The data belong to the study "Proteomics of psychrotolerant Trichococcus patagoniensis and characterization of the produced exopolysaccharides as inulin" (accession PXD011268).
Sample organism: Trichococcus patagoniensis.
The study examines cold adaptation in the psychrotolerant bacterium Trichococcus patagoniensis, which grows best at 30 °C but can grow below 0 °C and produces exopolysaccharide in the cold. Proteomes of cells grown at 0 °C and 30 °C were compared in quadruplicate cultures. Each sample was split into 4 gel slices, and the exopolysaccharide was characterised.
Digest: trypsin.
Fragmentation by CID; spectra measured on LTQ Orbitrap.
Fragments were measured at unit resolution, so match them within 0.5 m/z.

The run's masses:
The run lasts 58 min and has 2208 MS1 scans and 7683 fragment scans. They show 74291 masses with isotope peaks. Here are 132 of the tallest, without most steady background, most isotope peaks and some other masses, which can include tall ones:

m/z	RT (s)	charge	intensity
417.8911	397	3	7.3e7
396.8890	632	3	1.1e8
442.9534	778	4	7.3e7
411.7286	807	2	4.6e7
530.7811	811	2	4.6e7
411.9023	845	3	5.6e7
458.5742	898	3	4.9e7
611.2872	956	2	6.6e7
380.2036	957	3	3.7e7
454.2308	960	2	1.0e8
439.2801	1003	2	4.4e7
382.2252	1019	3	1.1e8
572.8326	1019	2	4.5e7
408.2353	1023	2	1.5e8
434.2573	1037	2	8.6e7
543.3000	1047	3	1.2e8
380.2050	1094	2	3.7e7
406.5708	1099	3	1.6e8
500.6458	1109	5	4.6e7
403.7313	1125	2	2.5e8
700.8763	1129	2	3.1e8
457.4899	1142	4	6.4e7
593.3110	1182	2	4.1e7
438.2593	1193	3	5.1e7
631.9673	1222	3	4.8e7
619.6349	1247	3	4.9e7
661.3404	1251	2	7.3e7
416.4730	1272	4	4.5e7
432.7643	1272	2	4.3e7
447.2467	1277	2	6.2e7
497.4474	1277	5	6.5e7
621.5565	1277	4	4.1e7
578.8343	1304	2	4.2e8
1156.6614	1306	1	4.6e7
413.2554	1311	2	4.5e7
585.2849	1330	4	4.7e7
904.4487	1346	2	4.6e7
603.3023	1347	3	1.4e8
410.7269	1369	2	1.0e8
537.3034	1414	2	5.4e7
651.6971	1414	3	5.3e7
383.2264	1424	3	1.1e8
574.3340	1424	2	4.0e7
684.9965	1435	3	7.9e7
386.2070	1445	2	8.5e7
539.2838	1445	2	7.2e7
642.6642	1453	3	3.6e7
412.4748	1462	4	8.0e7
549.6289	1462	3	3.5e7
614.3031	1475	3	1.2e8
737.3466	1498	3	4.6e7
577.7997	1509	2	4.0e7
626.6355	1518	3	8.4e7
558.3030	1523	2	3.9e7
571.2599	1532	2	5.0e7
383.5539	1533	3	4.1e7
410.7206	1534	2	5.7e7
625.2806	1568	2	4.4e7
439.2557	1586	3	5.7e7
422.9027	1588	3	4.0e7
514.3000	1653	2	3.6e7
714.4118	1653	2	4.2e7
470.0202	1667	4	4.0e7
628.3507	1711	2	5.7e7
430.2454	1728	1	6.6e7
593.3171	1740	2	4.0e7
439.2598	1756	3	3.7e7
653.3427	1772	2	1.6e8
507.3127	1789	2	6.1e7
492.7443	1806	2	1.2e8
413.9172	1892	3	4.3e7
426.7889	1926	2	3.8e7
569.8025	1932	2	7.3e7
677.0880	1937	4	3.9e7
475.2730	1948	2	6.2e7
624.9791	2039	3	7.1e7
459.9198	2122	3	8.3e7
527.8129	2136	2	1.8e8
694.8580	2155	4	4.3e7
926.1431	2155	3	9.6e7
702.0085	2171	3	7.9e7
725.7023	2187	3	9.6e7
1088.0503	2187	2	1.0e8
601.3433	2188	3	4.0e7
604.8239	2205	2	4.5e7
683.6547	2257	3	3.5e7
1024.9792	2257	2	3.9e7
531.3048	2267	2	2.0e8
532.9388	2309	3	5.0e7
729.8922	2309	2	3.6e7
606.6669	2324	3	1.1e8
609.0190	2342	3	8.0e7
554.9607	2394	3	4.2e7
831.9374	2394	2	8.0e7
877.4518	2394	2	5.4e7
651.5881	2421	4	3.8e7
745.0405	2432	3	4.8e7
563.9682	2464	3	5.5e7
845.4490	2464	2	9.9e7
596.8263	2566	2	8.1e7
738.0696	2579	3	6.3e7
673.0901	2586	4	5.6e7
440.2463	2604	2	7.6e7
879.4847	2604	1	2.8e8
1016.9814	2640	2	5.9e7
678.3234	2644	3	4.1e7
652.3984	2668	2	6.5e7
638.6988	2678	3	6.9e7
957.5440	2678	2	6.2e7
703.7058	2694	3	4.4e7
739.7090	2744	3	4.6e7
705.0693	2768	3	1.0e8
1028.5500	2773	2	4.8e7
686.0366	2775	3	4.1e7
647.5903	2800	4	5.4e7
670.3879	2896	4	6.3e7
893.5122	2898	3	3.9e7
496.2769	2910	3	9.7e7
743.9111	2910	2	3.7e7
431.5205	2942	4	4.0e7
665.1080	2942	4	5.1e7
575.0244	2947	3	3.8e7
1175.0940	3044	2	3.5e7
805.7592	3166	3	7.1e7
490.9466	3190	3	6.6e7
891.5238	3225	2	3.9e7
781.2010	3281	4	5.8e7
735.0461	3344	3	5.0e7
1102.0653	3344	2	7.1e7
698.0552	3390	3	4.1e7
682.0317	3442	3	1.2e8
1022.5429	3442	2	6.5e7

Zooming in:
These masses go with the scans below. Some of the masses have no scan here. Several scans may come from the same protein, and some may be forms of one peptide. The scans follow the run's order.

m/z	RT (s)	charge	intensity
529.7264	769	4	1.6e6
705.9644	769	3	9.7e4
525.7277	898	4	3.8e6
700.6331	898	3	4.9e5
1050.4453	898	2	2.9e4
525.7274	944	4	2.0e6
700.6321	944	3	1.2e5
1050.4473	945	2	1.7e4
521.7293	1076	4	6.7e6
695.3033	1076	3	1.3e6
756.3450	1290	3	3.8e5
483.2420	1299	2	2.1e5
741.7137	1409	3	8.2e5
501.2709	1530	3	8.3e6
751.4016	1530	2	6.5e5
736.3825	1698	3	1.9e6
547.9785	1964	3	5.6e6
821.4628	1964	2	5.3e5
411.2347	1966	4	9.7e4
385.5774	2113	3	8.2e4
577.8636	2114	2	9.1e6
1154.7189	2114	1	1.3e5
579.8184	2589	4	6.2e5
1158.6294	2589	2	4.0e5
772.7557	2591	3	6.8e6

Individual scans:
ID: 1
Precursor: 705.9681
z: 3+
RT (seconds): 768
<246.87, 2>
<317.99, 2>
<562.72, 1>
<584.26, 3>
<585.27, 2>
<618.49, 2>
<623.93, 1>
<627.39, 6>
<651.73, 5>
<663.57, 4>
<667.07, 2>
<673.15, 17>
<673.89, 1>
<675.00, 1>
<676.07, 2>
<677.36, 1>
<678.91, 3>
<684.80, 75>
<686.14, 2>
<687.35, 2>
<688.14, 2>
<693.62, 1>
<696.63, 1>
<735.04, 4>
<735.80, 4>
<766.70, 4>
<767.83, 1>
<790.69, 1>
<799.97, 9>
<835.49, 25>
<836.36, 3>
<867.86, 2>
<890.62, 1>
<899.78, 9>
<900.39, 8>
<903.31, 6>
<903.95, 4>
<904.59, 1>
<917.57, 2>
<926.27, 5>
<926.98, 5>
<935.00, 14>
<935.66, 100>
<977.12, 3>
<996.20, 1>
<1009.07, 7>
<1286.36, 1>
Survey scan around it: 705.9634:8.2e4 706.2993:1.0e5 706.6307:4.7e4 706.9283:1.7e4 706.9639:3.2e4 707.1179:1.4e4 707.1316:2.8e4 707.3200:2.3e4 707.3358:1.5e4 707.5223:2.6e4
Top candidate: VM[Oxidation]AEAETDEKC[Carbamidomethyl]HDYVM[Oxidation]R, probability 0.99
Source protein: Phosphoglucosamine mutase (glmM, A0A2T5INY0)
Peak labels:
* 584.26 = y4
* 585.27 = y4 isotope
* 627.39 = y9(2+)
* 673.15 = y16(3+)
* 684.80 = y10(2+)
* 766.70 = b13(2+)
* 799.97 = y12(2+)
* 835.49 = y13(2+)
* 899.78 = y14(2+)
* 935.66 = y15(2+)
* 1009.07 = y16(2+)

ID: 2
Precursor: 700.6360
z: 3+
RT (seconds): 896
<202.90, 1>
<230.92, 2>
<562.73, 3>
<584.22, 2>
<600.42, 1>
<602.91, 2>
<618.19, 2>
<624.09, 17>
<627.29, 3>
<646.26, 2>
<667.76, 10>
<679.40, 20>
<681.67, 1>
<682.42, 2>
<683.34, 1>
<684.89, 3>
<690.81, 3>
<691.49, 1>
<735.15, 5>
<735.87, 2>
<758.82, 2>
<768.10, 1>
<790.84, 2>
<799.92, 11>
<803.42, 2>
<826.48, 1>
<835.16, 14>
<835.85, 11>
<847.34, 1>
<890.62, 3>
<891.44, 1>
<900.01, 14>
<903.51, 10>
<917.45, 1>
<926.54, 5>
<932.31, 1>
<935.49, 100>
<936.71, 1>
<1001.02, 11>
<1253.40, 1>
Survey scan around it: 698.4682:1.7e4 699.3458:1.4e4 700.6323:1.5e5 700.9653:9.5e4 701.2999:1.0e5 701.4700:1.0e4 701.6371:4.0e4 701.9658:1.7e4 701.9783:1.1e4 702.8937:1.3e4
Relative to scan 1, the neutral mass is about 16.00 Da lighter. The peaks in common include scan 1's y4, y9(2+), y10(2+), y12(2+), y13(2+), y14(2+) and y15(2+). Shifted by that mass, divided by the ion's charge: scan 1's b13(2+) to 758.82, y16(2+) to 1001.02, y16(3+) to 667.76.
Top candidate: VMAEAETDEKC[Carbamidomethyl]HDYVM[Oxidation]R, probability 0.99
Source protein: Phosphoglucosamine mutase (glmM, A0A2T5INY0)
Peak labels:
* 230.92 = b2
* 562.73 = y8(2+)
* 584.22 = y4
* 624.09 = y15(3+) or b11-H2O(2+)
* 627.29 = y9(2+)
* 667.76 = y16(3+)
* 684.89 = y10(2+)
* 735.15 = y11(2+)
* 758.82 = b13(2+)
* 790.84 = y12-H2O(2+)
* 799.92 = y12(2+)
* 835.16 = y13(2+)
* 847.34 = b8
* 900.01 = y14(2+)
* 926.54 = y15-H2O(2+)
* 935.49 = y15(2+)
* 1001.02 = y16(2+)

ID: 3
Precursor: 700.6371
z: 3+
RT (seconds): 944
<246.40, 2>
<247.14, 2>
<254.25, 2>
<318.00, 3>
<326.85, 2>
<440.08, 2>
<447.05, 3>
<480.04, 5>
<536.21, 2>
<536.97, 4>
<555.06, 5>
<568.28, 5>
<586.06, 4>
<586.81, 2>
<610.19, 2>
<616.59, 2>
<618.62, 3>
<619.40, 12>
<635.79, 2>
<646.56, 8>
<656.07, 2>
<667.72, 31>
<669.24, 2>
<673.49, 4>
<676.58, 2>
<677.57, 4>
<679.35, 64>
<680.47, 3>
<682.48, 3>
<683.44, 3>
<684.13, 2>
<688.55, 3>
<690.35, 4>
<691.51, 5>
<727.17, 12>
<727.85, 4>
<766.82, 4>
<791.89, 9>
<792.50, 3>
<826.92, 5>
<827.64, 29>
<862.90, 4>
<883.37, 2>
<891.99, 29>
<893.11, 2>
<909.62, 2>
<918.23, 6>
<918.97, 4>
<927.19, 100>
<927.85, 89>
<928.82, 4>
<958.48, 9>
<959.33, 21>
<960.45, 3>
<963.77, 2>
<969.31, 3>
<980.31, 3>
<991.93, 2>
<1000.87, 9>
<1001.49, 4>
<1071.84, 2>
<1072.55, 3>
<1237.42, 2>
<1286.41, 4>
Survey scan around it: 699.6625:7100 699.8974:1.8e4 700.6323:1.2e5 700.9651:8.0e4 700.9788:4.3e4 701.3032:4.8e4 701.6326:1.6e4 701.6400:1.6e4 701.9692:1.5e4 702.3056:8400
Relative to scan 1, this peptide measures about 15.99 Da lighter. Shared peaks include scan 1's b13(2+). Shifted by that mass, divided by the ion's charge: that scan's y4 to 568.28, y9(2+) to 619.40, y12(2+) to 791.89, y13(2+) to 827.64, y14(2+) to 891.99.
Top candidate: VM[Oxidation]AEAETDEKC[Carbamidomethyl]HDYVMR, probability 0.99
Source protein: Phosphoglucosamine mutase (glmM, A0A2T5INY0)
Peak labels:
* 247.14 = b2
* 318.00 = b3
* 447.05 = b4
* 568.28 = y4
* 619.40 = y9(2+)
* 667.72 = y16(3+)
* 683.44 = y5
* 727.17 = y11(2+)
* 766.82 = b13(2+)
* 791.89 = y12(2+)
* 827.64 = y13(2+)
* 891.99 = y14(2+)
* 927.19 = y15(2+)
* 980.31 = y7
* 1000.87 = y16(2+)
* 1237.42 = y9

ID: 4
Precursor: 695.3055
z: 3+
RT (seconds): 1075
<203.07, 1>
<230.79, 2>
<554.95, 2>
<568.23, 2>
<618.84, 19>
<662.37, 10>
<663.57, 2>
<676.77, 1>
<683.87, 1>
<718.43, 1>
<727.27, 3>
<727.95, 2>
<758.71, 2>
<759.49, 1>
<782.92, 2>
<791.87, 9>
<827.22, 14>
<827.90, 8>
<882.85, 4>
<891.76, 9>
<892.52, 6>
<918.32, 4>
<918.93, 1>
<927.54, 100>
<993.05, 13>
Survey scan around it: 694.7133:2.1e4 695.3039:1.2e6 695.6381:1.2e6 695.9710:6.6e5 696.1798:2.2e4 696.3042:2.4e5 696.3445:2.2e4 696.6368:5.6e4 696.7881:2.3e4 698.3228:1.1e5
Relative to scan 2, this peptide measures about 15.99 Da lighter. Moved by the same mass, divided by the ion's charge: scan 2's y11(2+) to 727.27, y12(2+) to 791.87, y13(2+) to 827.22, y14(2+) to 891.76, y15(2+) to 927.54.
Top candidate: VMAEAETDEKC[Carbamidomethyl]HDYVMR, probability 0.99
Source protein: Phosphoglucosamine mutase (glmM, A0A2T5INY0)
Peak labels:
* 618.84 = y15(3+)
* 662.37 = y16(3+)
* 727.27 = y11(2+)
* 782.92 = y12-H2O(2+)
* 791.87 = y12(2+)
* 827.22 = y13(2+)
* 882.85 = y14-H2O(2+)
* 891.76 = y14(2+)
* 918.32 = y15-H2O(2+)
* 927.54 = y15(2+)
* 993.05 = y16(2+)

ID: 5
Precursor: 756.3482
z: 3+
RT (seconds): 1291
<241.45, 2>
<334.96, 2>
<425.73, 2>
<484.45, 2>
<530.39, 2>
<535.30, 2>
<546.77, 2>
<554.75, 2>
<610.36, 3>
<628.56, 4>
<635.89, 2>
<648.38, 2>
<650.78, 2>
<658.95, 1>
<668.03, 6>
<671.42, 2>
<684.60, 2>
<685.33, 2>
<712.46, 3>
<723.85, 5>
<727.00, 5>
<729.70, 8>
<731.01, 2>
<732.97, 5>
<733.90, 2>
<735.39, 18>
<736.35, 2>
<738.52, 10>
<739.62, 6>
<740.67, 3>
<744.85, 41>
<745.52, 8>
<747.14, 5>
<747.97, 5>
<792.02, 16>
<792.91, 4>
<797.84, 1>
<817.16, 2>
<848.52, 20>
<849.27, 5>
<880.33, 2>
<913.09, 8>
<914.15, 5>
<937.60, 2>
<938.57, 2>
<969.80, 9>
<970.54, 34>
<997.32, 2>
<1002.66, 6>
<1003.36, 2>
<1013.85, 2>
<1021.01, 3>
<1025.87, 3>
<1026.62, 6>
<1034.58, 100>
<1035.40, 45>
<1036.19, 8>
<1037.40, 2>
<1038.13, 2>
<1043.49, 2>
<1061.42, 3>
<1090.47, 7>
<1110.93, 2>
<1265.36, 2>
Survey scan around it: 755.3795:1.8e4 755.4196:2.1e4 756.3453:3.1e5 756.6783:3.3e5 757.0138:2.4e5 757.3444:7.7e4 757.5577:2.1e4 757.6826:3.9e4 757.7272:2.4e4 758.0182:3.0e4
Top candidate: AQENEIIQAM[Oxidation]EDNDDM[Oxidation]KLK, probability 0.99
Source protein: Homoserine dehydrogenase (C8U37_10196, A0A2T5IR10)
Peak labels:
* 671.42 = y11(2+)
* 685.33 = b6
* 735.39 = y12(2+)
* 792.02 = y13(2+)
* 848.52 = y14(2+)
* 913.09 = y15(2+)
* 969.80 = y16(2+)
* 1034.58 = y17(2+)

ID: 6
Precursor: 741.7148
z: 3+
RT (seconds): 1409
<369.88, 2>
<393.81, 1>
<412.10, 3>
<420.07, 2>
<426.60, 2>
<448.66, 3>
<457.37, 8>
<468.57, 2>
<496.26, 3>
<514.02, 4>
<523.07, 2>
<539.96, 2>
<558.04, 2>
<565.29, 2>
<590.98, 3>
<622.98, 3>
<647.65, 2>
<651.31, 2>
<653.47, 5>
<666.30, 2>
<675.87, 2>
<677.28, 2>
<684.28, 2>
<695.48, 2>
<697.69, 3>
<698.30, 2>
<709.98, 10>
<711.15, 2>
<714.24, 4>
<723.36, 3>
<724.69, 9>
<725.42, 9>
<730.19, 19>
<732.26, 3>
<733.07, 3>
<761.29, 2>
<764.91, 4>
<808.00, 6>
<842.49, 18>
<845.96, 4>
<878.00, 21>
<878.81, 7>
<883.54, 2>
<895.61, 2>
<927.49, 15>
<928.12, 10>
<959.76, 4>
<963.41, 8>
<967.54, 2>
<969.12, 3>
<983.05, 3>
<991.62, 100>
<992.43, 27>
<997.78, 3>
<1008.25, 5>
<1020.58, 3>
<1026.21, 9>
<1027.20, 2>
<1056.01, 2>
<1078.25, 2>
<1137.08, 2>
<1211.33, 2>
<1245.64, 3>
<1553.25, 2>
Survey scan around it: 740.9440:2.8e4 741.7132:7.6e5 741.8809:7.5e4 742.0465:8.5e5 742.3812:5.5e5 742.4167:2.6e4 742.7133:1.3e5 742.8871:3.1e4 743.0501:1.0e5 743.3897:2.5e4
Top candidate: IQGAVAGVM[Oxidation]ISASHNPAGDNGIK, probability 0.90
Source protein: Phosphoglucosamine mutase (glmM, A0A2T5INY0)
Peak labels:
* 590.98 = y12(2+)
* 842.49 = y17(2+)
* 878.00 = y18(2+)
* 927.49 = y19(2+)
* 991.62 = y21(2+)

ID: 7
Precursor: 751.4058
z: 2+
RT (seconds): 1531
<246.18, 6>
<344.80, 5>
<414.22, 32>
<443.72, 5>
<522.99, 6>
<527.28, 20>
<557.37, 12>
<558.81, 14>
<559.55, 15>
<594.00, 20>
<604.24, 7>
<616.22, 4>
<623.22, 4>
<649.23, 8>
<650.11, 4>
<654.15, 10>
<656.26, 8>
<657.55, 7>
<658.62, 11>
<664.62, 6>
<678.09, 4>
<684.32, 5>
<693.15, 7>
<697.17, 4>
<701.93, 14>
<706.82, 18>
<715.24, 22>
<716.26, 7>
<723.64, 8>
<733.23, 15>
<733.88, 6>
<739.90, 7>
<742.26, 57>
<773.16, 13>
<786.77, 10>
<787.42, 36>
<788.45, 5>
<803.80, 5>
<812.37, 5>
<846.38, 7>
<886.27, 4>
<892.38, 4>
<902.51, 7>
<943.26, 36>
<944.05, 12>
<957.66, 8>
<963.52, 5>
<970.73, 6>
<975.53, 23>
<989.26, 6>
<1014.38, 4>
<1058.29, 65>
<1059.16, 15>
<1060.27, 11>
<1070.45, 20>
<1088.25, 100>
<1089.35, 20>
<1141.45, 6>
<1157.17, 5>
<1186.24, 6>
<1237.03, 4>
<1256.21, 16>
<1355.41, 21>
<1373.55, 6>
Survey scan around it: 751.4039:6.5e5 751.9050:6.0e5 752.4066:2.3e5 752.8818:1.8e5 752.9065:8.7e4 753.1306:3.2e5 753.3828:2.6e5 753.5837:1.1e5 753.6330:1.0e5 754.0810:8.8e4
Top candidate: VSEKDGVMEIPAVK, probability 0.99
Source protein: Phosphoglucosamine mutase (glmM, A0A2T5INY0)
Peak labels:
* 246.18 = y2
* 414.22 = y4
* 443.72 = y8(2+)
* 527.28 = y5
* 558.81 = b5
* 594.00 = y11(2+)
* 616.22 = b6
* 649.23 = y12-H2O(2+)
* 656.26 = y6
* 658.62 = y12(2+)
* 697.17 = b7-H2O
* 701.93 = y13(2+)
* 715.24 = b7
* 716.26 = b7 isotope
* 742.26 = parent-H2O(2+)
* 787.42 = y7
* 788.45 = y7 isotope
* 846.38 = b8
* 886.27 = y8
* 943.26 = y9
* 1058.29 = y10
* 1059.16 = y10 isotope
* 1070.45 = b10-H2O
* 1088.25 = b10
* 1089.35 = b10 isotope
* 1256.21 = b12
* 1355.41 = b13

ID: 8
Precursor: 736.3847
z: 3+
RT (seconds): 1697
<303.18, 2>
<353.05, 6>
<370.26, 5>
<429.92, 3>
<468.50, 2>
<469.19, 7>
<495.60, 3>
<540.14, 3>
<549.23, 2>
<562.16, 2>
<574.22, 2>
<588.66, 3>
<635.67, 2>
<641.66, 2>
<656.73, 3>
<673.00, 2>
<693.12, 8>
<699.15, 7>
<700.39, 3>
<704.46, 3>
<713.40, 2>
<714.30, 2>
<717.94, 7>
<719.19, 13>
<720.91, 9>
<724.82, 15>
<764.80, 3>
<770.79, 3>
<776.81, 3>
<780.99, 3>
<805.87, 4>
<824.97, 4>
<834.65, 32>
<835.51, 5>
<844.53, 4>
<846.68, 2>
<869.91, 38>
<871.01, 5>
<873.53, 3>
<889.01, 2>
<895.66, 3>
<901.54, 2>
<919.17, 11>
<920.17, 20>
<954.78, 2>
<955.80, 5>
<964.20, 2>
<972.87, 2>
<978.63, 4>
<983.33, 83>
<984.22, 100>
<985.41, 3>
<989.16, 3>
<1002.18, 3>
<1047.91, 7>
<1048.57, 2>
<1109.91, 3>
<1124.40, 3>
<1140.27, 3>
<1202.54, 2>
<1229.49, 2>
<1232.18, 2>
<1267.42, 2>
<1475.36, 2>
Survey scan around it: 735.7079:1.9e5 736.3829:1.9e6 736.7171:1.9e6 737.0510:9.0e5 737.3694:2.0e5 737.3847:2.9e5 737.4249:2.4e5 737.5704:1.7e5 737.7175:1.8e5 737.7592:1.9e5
Compared with scan 6, this peptide measures about 15.99 Da lighter. Shifted by that mass, divided by the ion's charge: that scan's y17(2+) to 834.65, y18(2+) to 869.91, y19(2+) to 919.17, y21(2+) to 983.33.
Top candidate: IQGAVAGVMISASHNPAGDNGIK, probability 0.99
Source protein: Phosphoglucosamine mutase (glmM, A0A2T5INY0)
Peak labels:
* 370.26 = b4
* 469.19 = b5
* 719.19 = b15(2+)
* 805.87 = y16(2+)
* 834.65 = y17(2+)
* 869.91 = y18(2+)
* 889.01 = b19(2+)
* 919.17 = y19(2+)
* 983.33 = y21(2+)

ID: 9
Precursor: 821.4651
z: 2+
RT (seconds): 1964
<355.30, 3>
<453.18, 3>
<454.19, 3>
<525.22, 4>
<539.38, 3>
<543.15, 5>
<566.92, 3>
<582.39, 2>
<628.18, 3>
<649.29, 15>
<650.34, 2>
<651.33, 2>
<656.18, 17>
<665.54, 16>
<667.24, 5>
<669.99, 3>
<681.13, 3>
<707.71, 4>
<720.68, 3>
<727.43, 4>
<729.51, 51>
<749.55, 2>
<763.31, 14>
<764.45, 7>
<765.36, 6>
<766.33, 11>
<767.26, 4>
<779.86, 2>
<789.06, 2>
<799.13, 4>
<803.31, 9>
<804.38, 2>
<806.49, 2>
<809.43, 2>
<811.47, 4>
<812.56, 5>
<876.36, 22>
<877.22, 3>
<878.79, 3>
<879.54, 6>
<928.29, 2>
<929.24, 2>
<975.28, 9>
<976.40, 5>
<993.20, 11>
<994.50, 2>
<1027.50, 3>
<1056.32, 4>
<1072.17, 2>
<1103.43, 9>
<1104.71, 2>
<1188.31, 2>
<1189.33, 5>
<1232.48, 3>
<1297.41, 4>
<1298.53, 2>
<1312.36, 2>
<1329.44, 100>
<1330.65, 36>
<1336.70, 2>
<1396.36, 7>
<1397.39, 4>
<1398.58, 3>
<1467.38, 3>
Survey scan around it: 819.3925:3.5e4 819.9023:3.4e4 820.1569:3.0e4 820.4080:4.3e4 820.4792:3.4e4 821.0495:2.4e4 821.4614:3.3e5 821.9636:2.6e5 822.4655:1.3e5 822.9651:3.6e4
Top candidate: IAKPEQVINPVFMR, probability 0.99
Source protein: Homoserine dehydrogenase (C8U37_10196, A0A2T5IR10)
Peak labels:
* 453.18 = y3
* 539.38 = b5
* 649.29 = y5 or b6-H2O
* 656.18 = y11-H2O(2+)
* 665.54 = y11(2+)
* 667.24 = b6
* 729.51 = y12(2+)
* 763.31 = y6
* 764.45 = y6 isotope
* 766.33 = b7
* 767.26 = b7 isotope
* 876.36 = y7
* 877.22 = y7 isotope
* 879.54 = b8
* 975.28 = y8
* 993.20 = b9
* 1103.43 = y9
* 1232.48 = y10
* 1329.44 = y11
* 1336.70 = b12

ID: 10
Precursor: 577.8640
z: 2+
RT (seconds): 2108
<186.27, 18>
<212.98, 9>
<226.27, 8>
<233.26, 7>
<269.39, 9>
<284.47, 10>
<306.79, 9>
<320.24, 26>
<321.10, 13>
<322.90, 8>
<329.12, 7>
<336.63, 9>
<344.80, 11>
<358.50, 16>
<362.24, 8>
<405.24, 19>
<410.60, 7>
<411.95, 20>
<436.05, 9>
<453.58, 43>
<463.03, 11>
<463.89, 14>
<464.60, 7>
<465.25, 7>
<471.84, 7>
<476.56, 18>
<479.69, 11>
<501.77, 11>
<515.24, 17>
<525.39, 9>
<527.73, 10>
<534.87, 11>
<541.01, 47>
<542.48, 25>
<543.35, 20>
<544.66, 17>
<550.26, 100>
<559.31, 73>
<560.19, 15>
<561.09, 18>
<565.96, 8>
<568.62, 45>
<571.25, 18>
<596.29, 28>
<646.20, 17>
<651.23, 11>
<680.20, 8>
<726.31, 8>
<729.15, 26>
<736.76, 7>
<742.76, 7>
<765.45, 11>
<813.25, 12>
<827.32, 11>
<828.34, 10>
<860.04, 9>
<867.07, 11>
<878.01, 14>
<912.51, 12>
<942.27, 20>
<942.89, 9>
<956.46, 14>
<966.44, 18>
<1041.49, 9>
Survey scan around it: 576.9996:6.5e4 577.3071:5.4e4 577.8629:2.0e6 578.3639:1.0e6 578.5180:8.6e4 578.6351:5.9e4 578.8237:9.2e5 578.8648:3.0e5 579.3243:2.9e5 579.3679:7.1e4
Top candidate: IVNVVKAEIGI, probability 0.85
Source protein: Phosphoglucosamine mutase (glmM, A0A2T5INY0)
Peak labels:
* 212.98 = b2
* 471.84 = y9(2+)
* 568.62 = parent-H2O(2+)
* 729.15 = y7
* 942.27 = y9
* 966.44 = b9
* 1041.49 = y10

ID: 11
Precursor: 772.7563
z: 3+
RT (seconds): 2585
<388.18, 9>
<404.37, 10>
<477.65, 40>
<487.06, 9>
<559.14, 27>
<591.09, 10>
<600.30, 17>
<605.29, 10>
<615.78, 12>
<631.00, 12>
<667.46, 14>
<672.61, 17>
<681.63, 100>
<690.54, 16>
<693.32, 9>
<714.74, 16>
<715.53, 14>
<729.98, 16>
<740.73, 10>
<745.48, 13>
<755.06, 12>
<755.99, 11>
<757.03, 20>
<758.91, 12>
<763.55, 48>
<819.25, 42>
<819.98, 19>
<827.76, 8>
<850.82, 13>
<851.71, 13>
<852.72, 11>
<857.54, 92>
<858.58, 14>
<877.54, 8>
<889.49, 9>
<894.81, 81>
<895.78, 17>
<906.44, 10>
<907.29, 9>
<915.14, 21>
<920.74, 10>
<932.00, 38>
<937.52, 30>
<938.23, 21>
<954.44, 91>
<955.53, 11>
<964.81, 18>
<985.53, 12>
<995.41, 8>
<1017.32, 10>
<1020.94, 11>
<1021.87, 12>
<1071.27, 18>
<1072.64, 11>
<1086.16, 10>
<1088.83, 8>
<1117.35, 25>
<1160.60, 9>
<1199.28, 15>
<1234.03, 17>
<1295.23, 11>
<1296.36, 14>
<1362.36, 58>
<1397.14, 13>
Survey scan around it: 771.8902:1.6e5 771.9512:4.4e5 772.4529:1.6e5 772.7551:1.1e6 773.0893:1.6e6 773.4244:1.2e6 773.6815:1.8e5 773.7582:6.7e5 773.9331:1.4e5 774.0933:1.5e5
Top candidate: KLSELADEVTLYPQELVNVR, probability 0.99
Source protein: Phosphoglucosamine mutase (glmM, A0A2T5INY0)
Peak labels:
* 388.18 = y3
* 477.65 = y8(2+)
* 487.06 = y4
* 600.30 = y5 or b11(2+)
* 615.78 = y10(2+)
* 681.63 = b12(2+)
* 857.54 = y7
* 858.58 = y7 isotope
* 906.44 = b16-H2O(2+)
* 954.44 = y8
* 955.53 = y8 isotope
* 964.81 = b17(2+)
* 985.53 = b9 or y17-H2O(2+)
* 1021.87 = b18(2+)
* 1117.35 = y9
* 1362.36 = b12

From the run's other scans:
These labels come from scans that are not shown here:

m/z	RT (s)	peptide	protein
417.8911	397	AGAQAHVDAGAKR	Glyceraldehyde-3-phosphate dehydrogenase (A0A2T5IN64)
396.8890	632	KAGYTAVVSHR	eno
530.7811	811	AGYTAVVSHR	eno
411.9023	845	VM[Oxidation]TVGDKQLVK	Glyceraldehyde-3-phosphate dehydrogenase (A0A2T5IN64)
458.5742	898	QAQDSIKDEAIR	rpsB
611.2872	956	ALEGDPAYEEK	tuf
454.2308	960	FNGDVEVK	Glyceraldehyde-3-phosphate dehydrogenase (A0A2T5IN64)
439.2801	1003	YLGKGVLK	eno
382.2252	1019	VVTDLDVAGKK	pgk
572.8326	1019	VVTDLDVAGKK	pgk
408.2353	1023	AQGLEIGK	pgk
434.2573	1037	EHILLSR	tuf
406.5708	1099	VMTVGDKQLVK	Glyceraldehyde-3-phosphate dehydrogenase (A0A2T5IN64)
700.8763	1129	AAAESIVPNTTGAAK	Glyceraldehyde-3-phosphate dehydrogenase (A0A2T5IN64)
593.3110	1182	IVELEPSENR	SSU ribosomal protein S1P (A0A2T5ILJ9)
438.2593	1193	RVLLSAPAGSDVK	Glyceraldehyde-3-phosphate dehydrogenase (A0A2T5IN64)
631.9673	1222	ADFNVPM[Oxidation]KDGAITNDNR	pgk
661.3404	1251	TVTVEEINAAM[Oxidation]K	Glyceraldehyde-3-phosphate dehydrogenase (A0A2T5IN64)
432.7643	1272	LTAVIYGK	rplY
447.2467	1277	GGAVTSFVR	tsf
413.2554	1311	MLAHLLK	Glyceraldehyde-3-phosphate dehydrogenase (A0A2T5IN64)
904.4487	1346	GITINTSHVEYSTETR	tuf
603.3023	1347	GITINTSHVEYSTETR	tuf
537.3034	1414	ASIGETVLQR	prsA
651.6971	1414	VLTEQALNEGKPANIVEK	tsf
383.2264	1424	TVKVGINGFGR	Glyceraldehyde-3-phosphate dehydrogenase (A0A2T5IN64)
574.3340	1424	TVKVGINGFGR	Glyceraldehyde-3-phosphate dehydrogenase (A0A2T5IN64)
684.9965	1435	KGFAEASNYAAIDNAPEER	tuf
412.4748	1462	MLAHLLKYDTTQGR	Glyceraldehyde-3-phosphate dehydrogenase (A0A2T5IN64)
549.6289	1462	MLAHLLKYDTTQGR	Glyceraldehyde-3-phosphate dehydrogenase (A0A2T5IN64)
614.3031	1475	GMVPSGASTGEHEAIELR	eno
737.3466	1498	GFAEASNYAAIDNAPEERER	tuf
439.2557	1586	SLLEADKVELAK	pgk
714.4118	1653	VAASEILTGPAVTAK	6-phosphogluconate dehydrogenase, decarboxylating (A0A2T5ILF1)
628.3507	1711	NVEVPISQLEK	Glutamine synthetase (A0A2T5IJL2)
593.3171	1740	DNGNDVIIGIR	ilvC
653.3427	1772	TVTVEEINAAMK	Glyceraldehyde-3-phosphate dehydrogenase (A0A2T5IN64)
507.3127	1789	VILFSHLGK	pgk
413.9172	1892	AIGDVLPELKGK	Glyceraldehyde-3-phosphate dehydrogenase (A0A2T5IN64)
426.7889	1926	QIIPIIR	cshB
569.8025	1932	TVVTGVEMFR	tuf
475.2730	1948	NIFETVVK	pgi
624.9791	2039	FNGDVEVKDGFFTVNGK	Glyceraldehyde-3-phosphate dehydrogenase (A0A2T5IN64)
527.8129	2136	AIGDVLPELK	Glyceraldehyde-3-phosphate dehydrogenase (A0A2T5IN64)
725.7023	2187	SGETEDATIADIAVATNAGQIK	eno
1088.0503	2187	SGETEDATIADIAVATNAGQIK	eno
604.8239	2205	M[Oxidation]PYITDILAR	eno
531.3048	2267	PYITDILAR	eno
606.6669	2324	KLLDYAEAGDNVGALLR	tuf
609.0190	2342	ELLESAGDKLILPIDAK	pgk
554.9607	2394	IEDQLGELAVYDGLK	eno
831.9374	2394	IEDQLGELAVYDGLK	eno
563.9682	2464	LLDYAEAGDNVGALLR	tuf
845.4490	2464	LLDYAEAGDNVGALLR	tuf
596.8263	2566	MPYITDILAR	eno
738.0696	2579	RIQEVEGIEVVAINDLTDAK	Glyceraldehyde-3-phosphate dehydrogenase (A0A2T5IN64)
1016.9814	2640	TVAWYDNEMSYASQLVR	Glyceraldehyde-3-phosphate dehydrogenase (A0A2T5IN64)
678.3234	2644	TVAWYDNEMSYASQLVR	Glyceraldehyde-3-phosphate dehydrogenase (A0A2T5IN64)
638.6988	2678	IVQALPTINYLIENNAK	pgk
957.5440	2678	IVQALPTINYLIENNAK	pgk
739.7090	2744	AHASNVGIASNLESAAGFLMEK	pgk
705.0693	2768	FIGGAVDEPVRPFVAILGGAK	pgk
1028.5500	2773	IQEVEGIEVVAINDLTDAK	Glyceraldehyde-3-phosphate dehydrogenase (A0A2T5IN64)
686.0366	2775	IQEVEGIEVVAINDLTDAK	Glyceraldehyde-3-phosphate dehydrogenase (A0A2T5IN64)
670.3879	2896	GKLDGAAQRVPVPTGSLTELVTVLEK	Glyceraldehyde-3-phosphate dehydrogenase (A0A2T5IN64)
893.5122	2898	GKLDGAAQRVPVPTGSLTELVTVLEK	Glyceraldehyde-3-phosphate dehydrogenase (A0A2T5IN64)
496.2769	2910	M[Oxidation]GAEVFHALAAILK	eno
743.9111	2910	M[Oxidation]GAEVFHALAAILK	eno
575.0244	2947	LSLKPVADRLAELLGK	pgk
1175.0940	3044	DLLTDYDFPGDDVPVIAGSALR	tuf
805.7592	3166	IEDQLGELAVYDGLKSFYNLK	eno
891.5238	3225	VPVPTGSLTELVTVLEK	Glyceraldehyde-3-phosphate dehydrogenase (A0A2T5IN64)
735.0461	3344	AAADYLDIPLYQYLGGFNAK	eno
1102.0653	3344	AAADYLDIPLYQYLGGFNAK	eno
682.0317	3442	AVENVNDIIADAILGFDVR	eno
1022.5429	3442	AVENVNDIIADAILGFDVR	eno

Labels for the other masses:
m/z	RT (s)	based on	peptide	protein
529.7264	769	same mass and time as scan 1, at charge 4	VM[Oxidation]AEAETDEKC[Carbamidomethyl]HDYVM[Oxidation]R	glmM
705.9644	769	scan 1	VM[Oxidation]AEAETDEKC[Carbamidomethyl]HDYVM[Oxidation]R	glmM
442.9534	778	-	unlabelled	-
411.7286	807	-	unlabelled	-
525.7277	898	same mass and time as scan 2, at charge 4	VMAEAETDEKC[Carbamidomethyl]HDYVM[Oxidation]R	glmM
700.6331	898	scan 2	VMAEAETDEKC[Carbamidomethyl]HDYVM[Oxidation]R	glmM
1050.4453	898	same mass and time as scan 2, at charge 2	VMAEAETDEKC[Carbamidomethyl]HDYVM[Oxidation]R	glmM
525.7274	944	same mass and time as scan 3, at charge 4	VM[Oxidation]AEAETDEKC[Carbamidomethyl]HDYVMR	glmM
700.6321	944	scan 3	VM[Oxidation]AEAETDEKC[Carbamidomethyl]HDYVMR	glmM
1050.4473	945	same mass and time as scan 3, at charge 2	VM[Oxidation]AEAETDEKC[Carbamidomethyl]HDYVMR	glmM
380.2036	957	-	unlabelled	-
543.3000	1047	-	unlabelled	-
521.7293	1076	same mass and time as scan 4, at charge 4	VMAEAETDEKC[Carbamidomethyl]HDYVMR	glmM
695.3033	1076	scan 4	VMAEAETDEKC[Carbamidomethyl]HDYVMR	glmM
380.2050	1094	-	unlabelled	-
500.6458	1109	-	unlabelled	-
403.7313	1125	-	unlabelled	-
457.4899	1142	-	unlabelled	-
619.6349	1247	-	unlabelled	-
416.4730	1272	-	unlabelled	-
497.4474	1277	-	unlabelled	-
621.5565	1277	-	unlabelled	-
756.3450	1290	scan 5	AQENEIIQAM[Oxidation]EDNDDM[Oxidation]KLK	Homoserine dehydrogenase (A0A2T5IR10)
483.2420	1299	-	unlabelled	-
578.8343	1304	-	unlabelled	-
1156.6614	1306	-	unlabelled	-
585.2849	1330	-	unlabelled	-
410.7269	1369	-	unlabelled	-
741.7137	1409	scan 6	IQGAVAGVM[Oxidation]ISASHNPAGDNGIK	glmM
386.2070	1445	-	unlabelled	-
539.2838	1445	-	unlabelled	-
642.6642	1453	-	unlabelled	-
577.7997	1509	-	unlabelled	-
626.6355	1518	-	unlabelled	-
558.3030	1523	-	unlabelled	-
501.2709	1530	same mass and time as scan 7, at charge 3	VSEKDGVMEIPAVK	glmM
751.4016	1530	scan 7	VSEKDGVMEIPAVK	glmM
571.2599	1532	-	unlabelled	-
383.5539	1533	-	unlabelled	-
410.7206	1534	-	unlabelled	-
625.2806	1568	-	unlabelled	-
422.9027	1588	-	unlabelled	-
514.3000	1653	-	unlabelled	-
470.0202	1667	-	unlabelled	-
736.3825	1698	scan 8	IQGAVAGVMISASHNPAGDNGIK	glmM
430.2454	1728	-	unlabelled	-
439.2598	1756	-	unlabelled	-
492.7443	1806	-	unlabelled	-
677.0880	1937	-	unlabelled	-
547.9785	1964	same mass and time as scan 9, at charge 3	IAKPEQVINPVFMR	Homoserine dehydrogenase (A0A2T5IR10)
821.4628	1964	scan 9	IAKPEQVINPVFMR	Homoserine dehydrogenase (A0A2T5IR10)
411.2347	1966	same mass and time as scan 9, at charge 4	IAKPEQVINPVFMR	Homoserine dehydrogenase (A0A2T5IR10)
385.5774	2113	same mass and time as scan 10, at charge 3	IVNVVKAEIGI	glmM
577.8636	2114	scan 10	IVNVVKAEIGI	glmM
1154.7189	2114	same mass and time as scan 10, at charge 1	IVNVVKAEIGI	glmM
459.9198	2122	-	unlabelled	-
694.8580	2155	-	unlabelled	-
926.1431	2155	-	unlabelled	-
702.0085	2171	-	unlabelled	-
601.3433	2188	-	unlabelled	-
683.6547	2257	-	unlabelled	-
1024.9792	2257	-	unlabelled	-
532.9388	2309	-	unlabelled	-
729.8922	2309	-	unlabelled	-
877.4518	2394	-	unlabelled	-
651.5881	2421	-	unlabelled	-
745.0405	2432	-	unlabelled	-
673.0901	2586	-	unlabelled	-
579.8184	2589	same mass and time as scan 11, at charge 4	KLSELADEVTLYPQELVNVR	glmM
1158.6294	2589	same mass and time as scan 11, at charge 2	KLSELADEVTLYPQELVNVR	glmM
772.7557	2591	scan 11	KLSELADEVTLYPQELVNVR	glmM
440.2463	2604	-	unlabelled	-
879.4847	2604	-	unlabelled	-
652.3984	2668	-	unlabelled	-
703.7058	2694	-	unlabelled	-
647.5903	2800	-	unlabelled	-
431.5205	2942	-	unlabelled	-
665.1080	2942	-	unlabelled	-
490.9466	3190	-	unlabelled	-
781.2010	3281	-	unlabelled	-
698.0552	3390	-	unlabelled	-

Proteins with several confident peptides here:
- Scans 1, 2, 3, 4, 6, 7, 8, 10 and 11: 5 peptides of Phosphoglucosamine mutase (glmM, A0A2T5INY0). These scans cover residues 91-113, 361-394 and 423-450 of its 450 residues.
- Scans 5 and 9: 2 peptides of Homoserine dehydrogenase (C8U37_10196, A0A2T5IR10). These scans cover residues 341-354 and 403-421 of its 429 residues.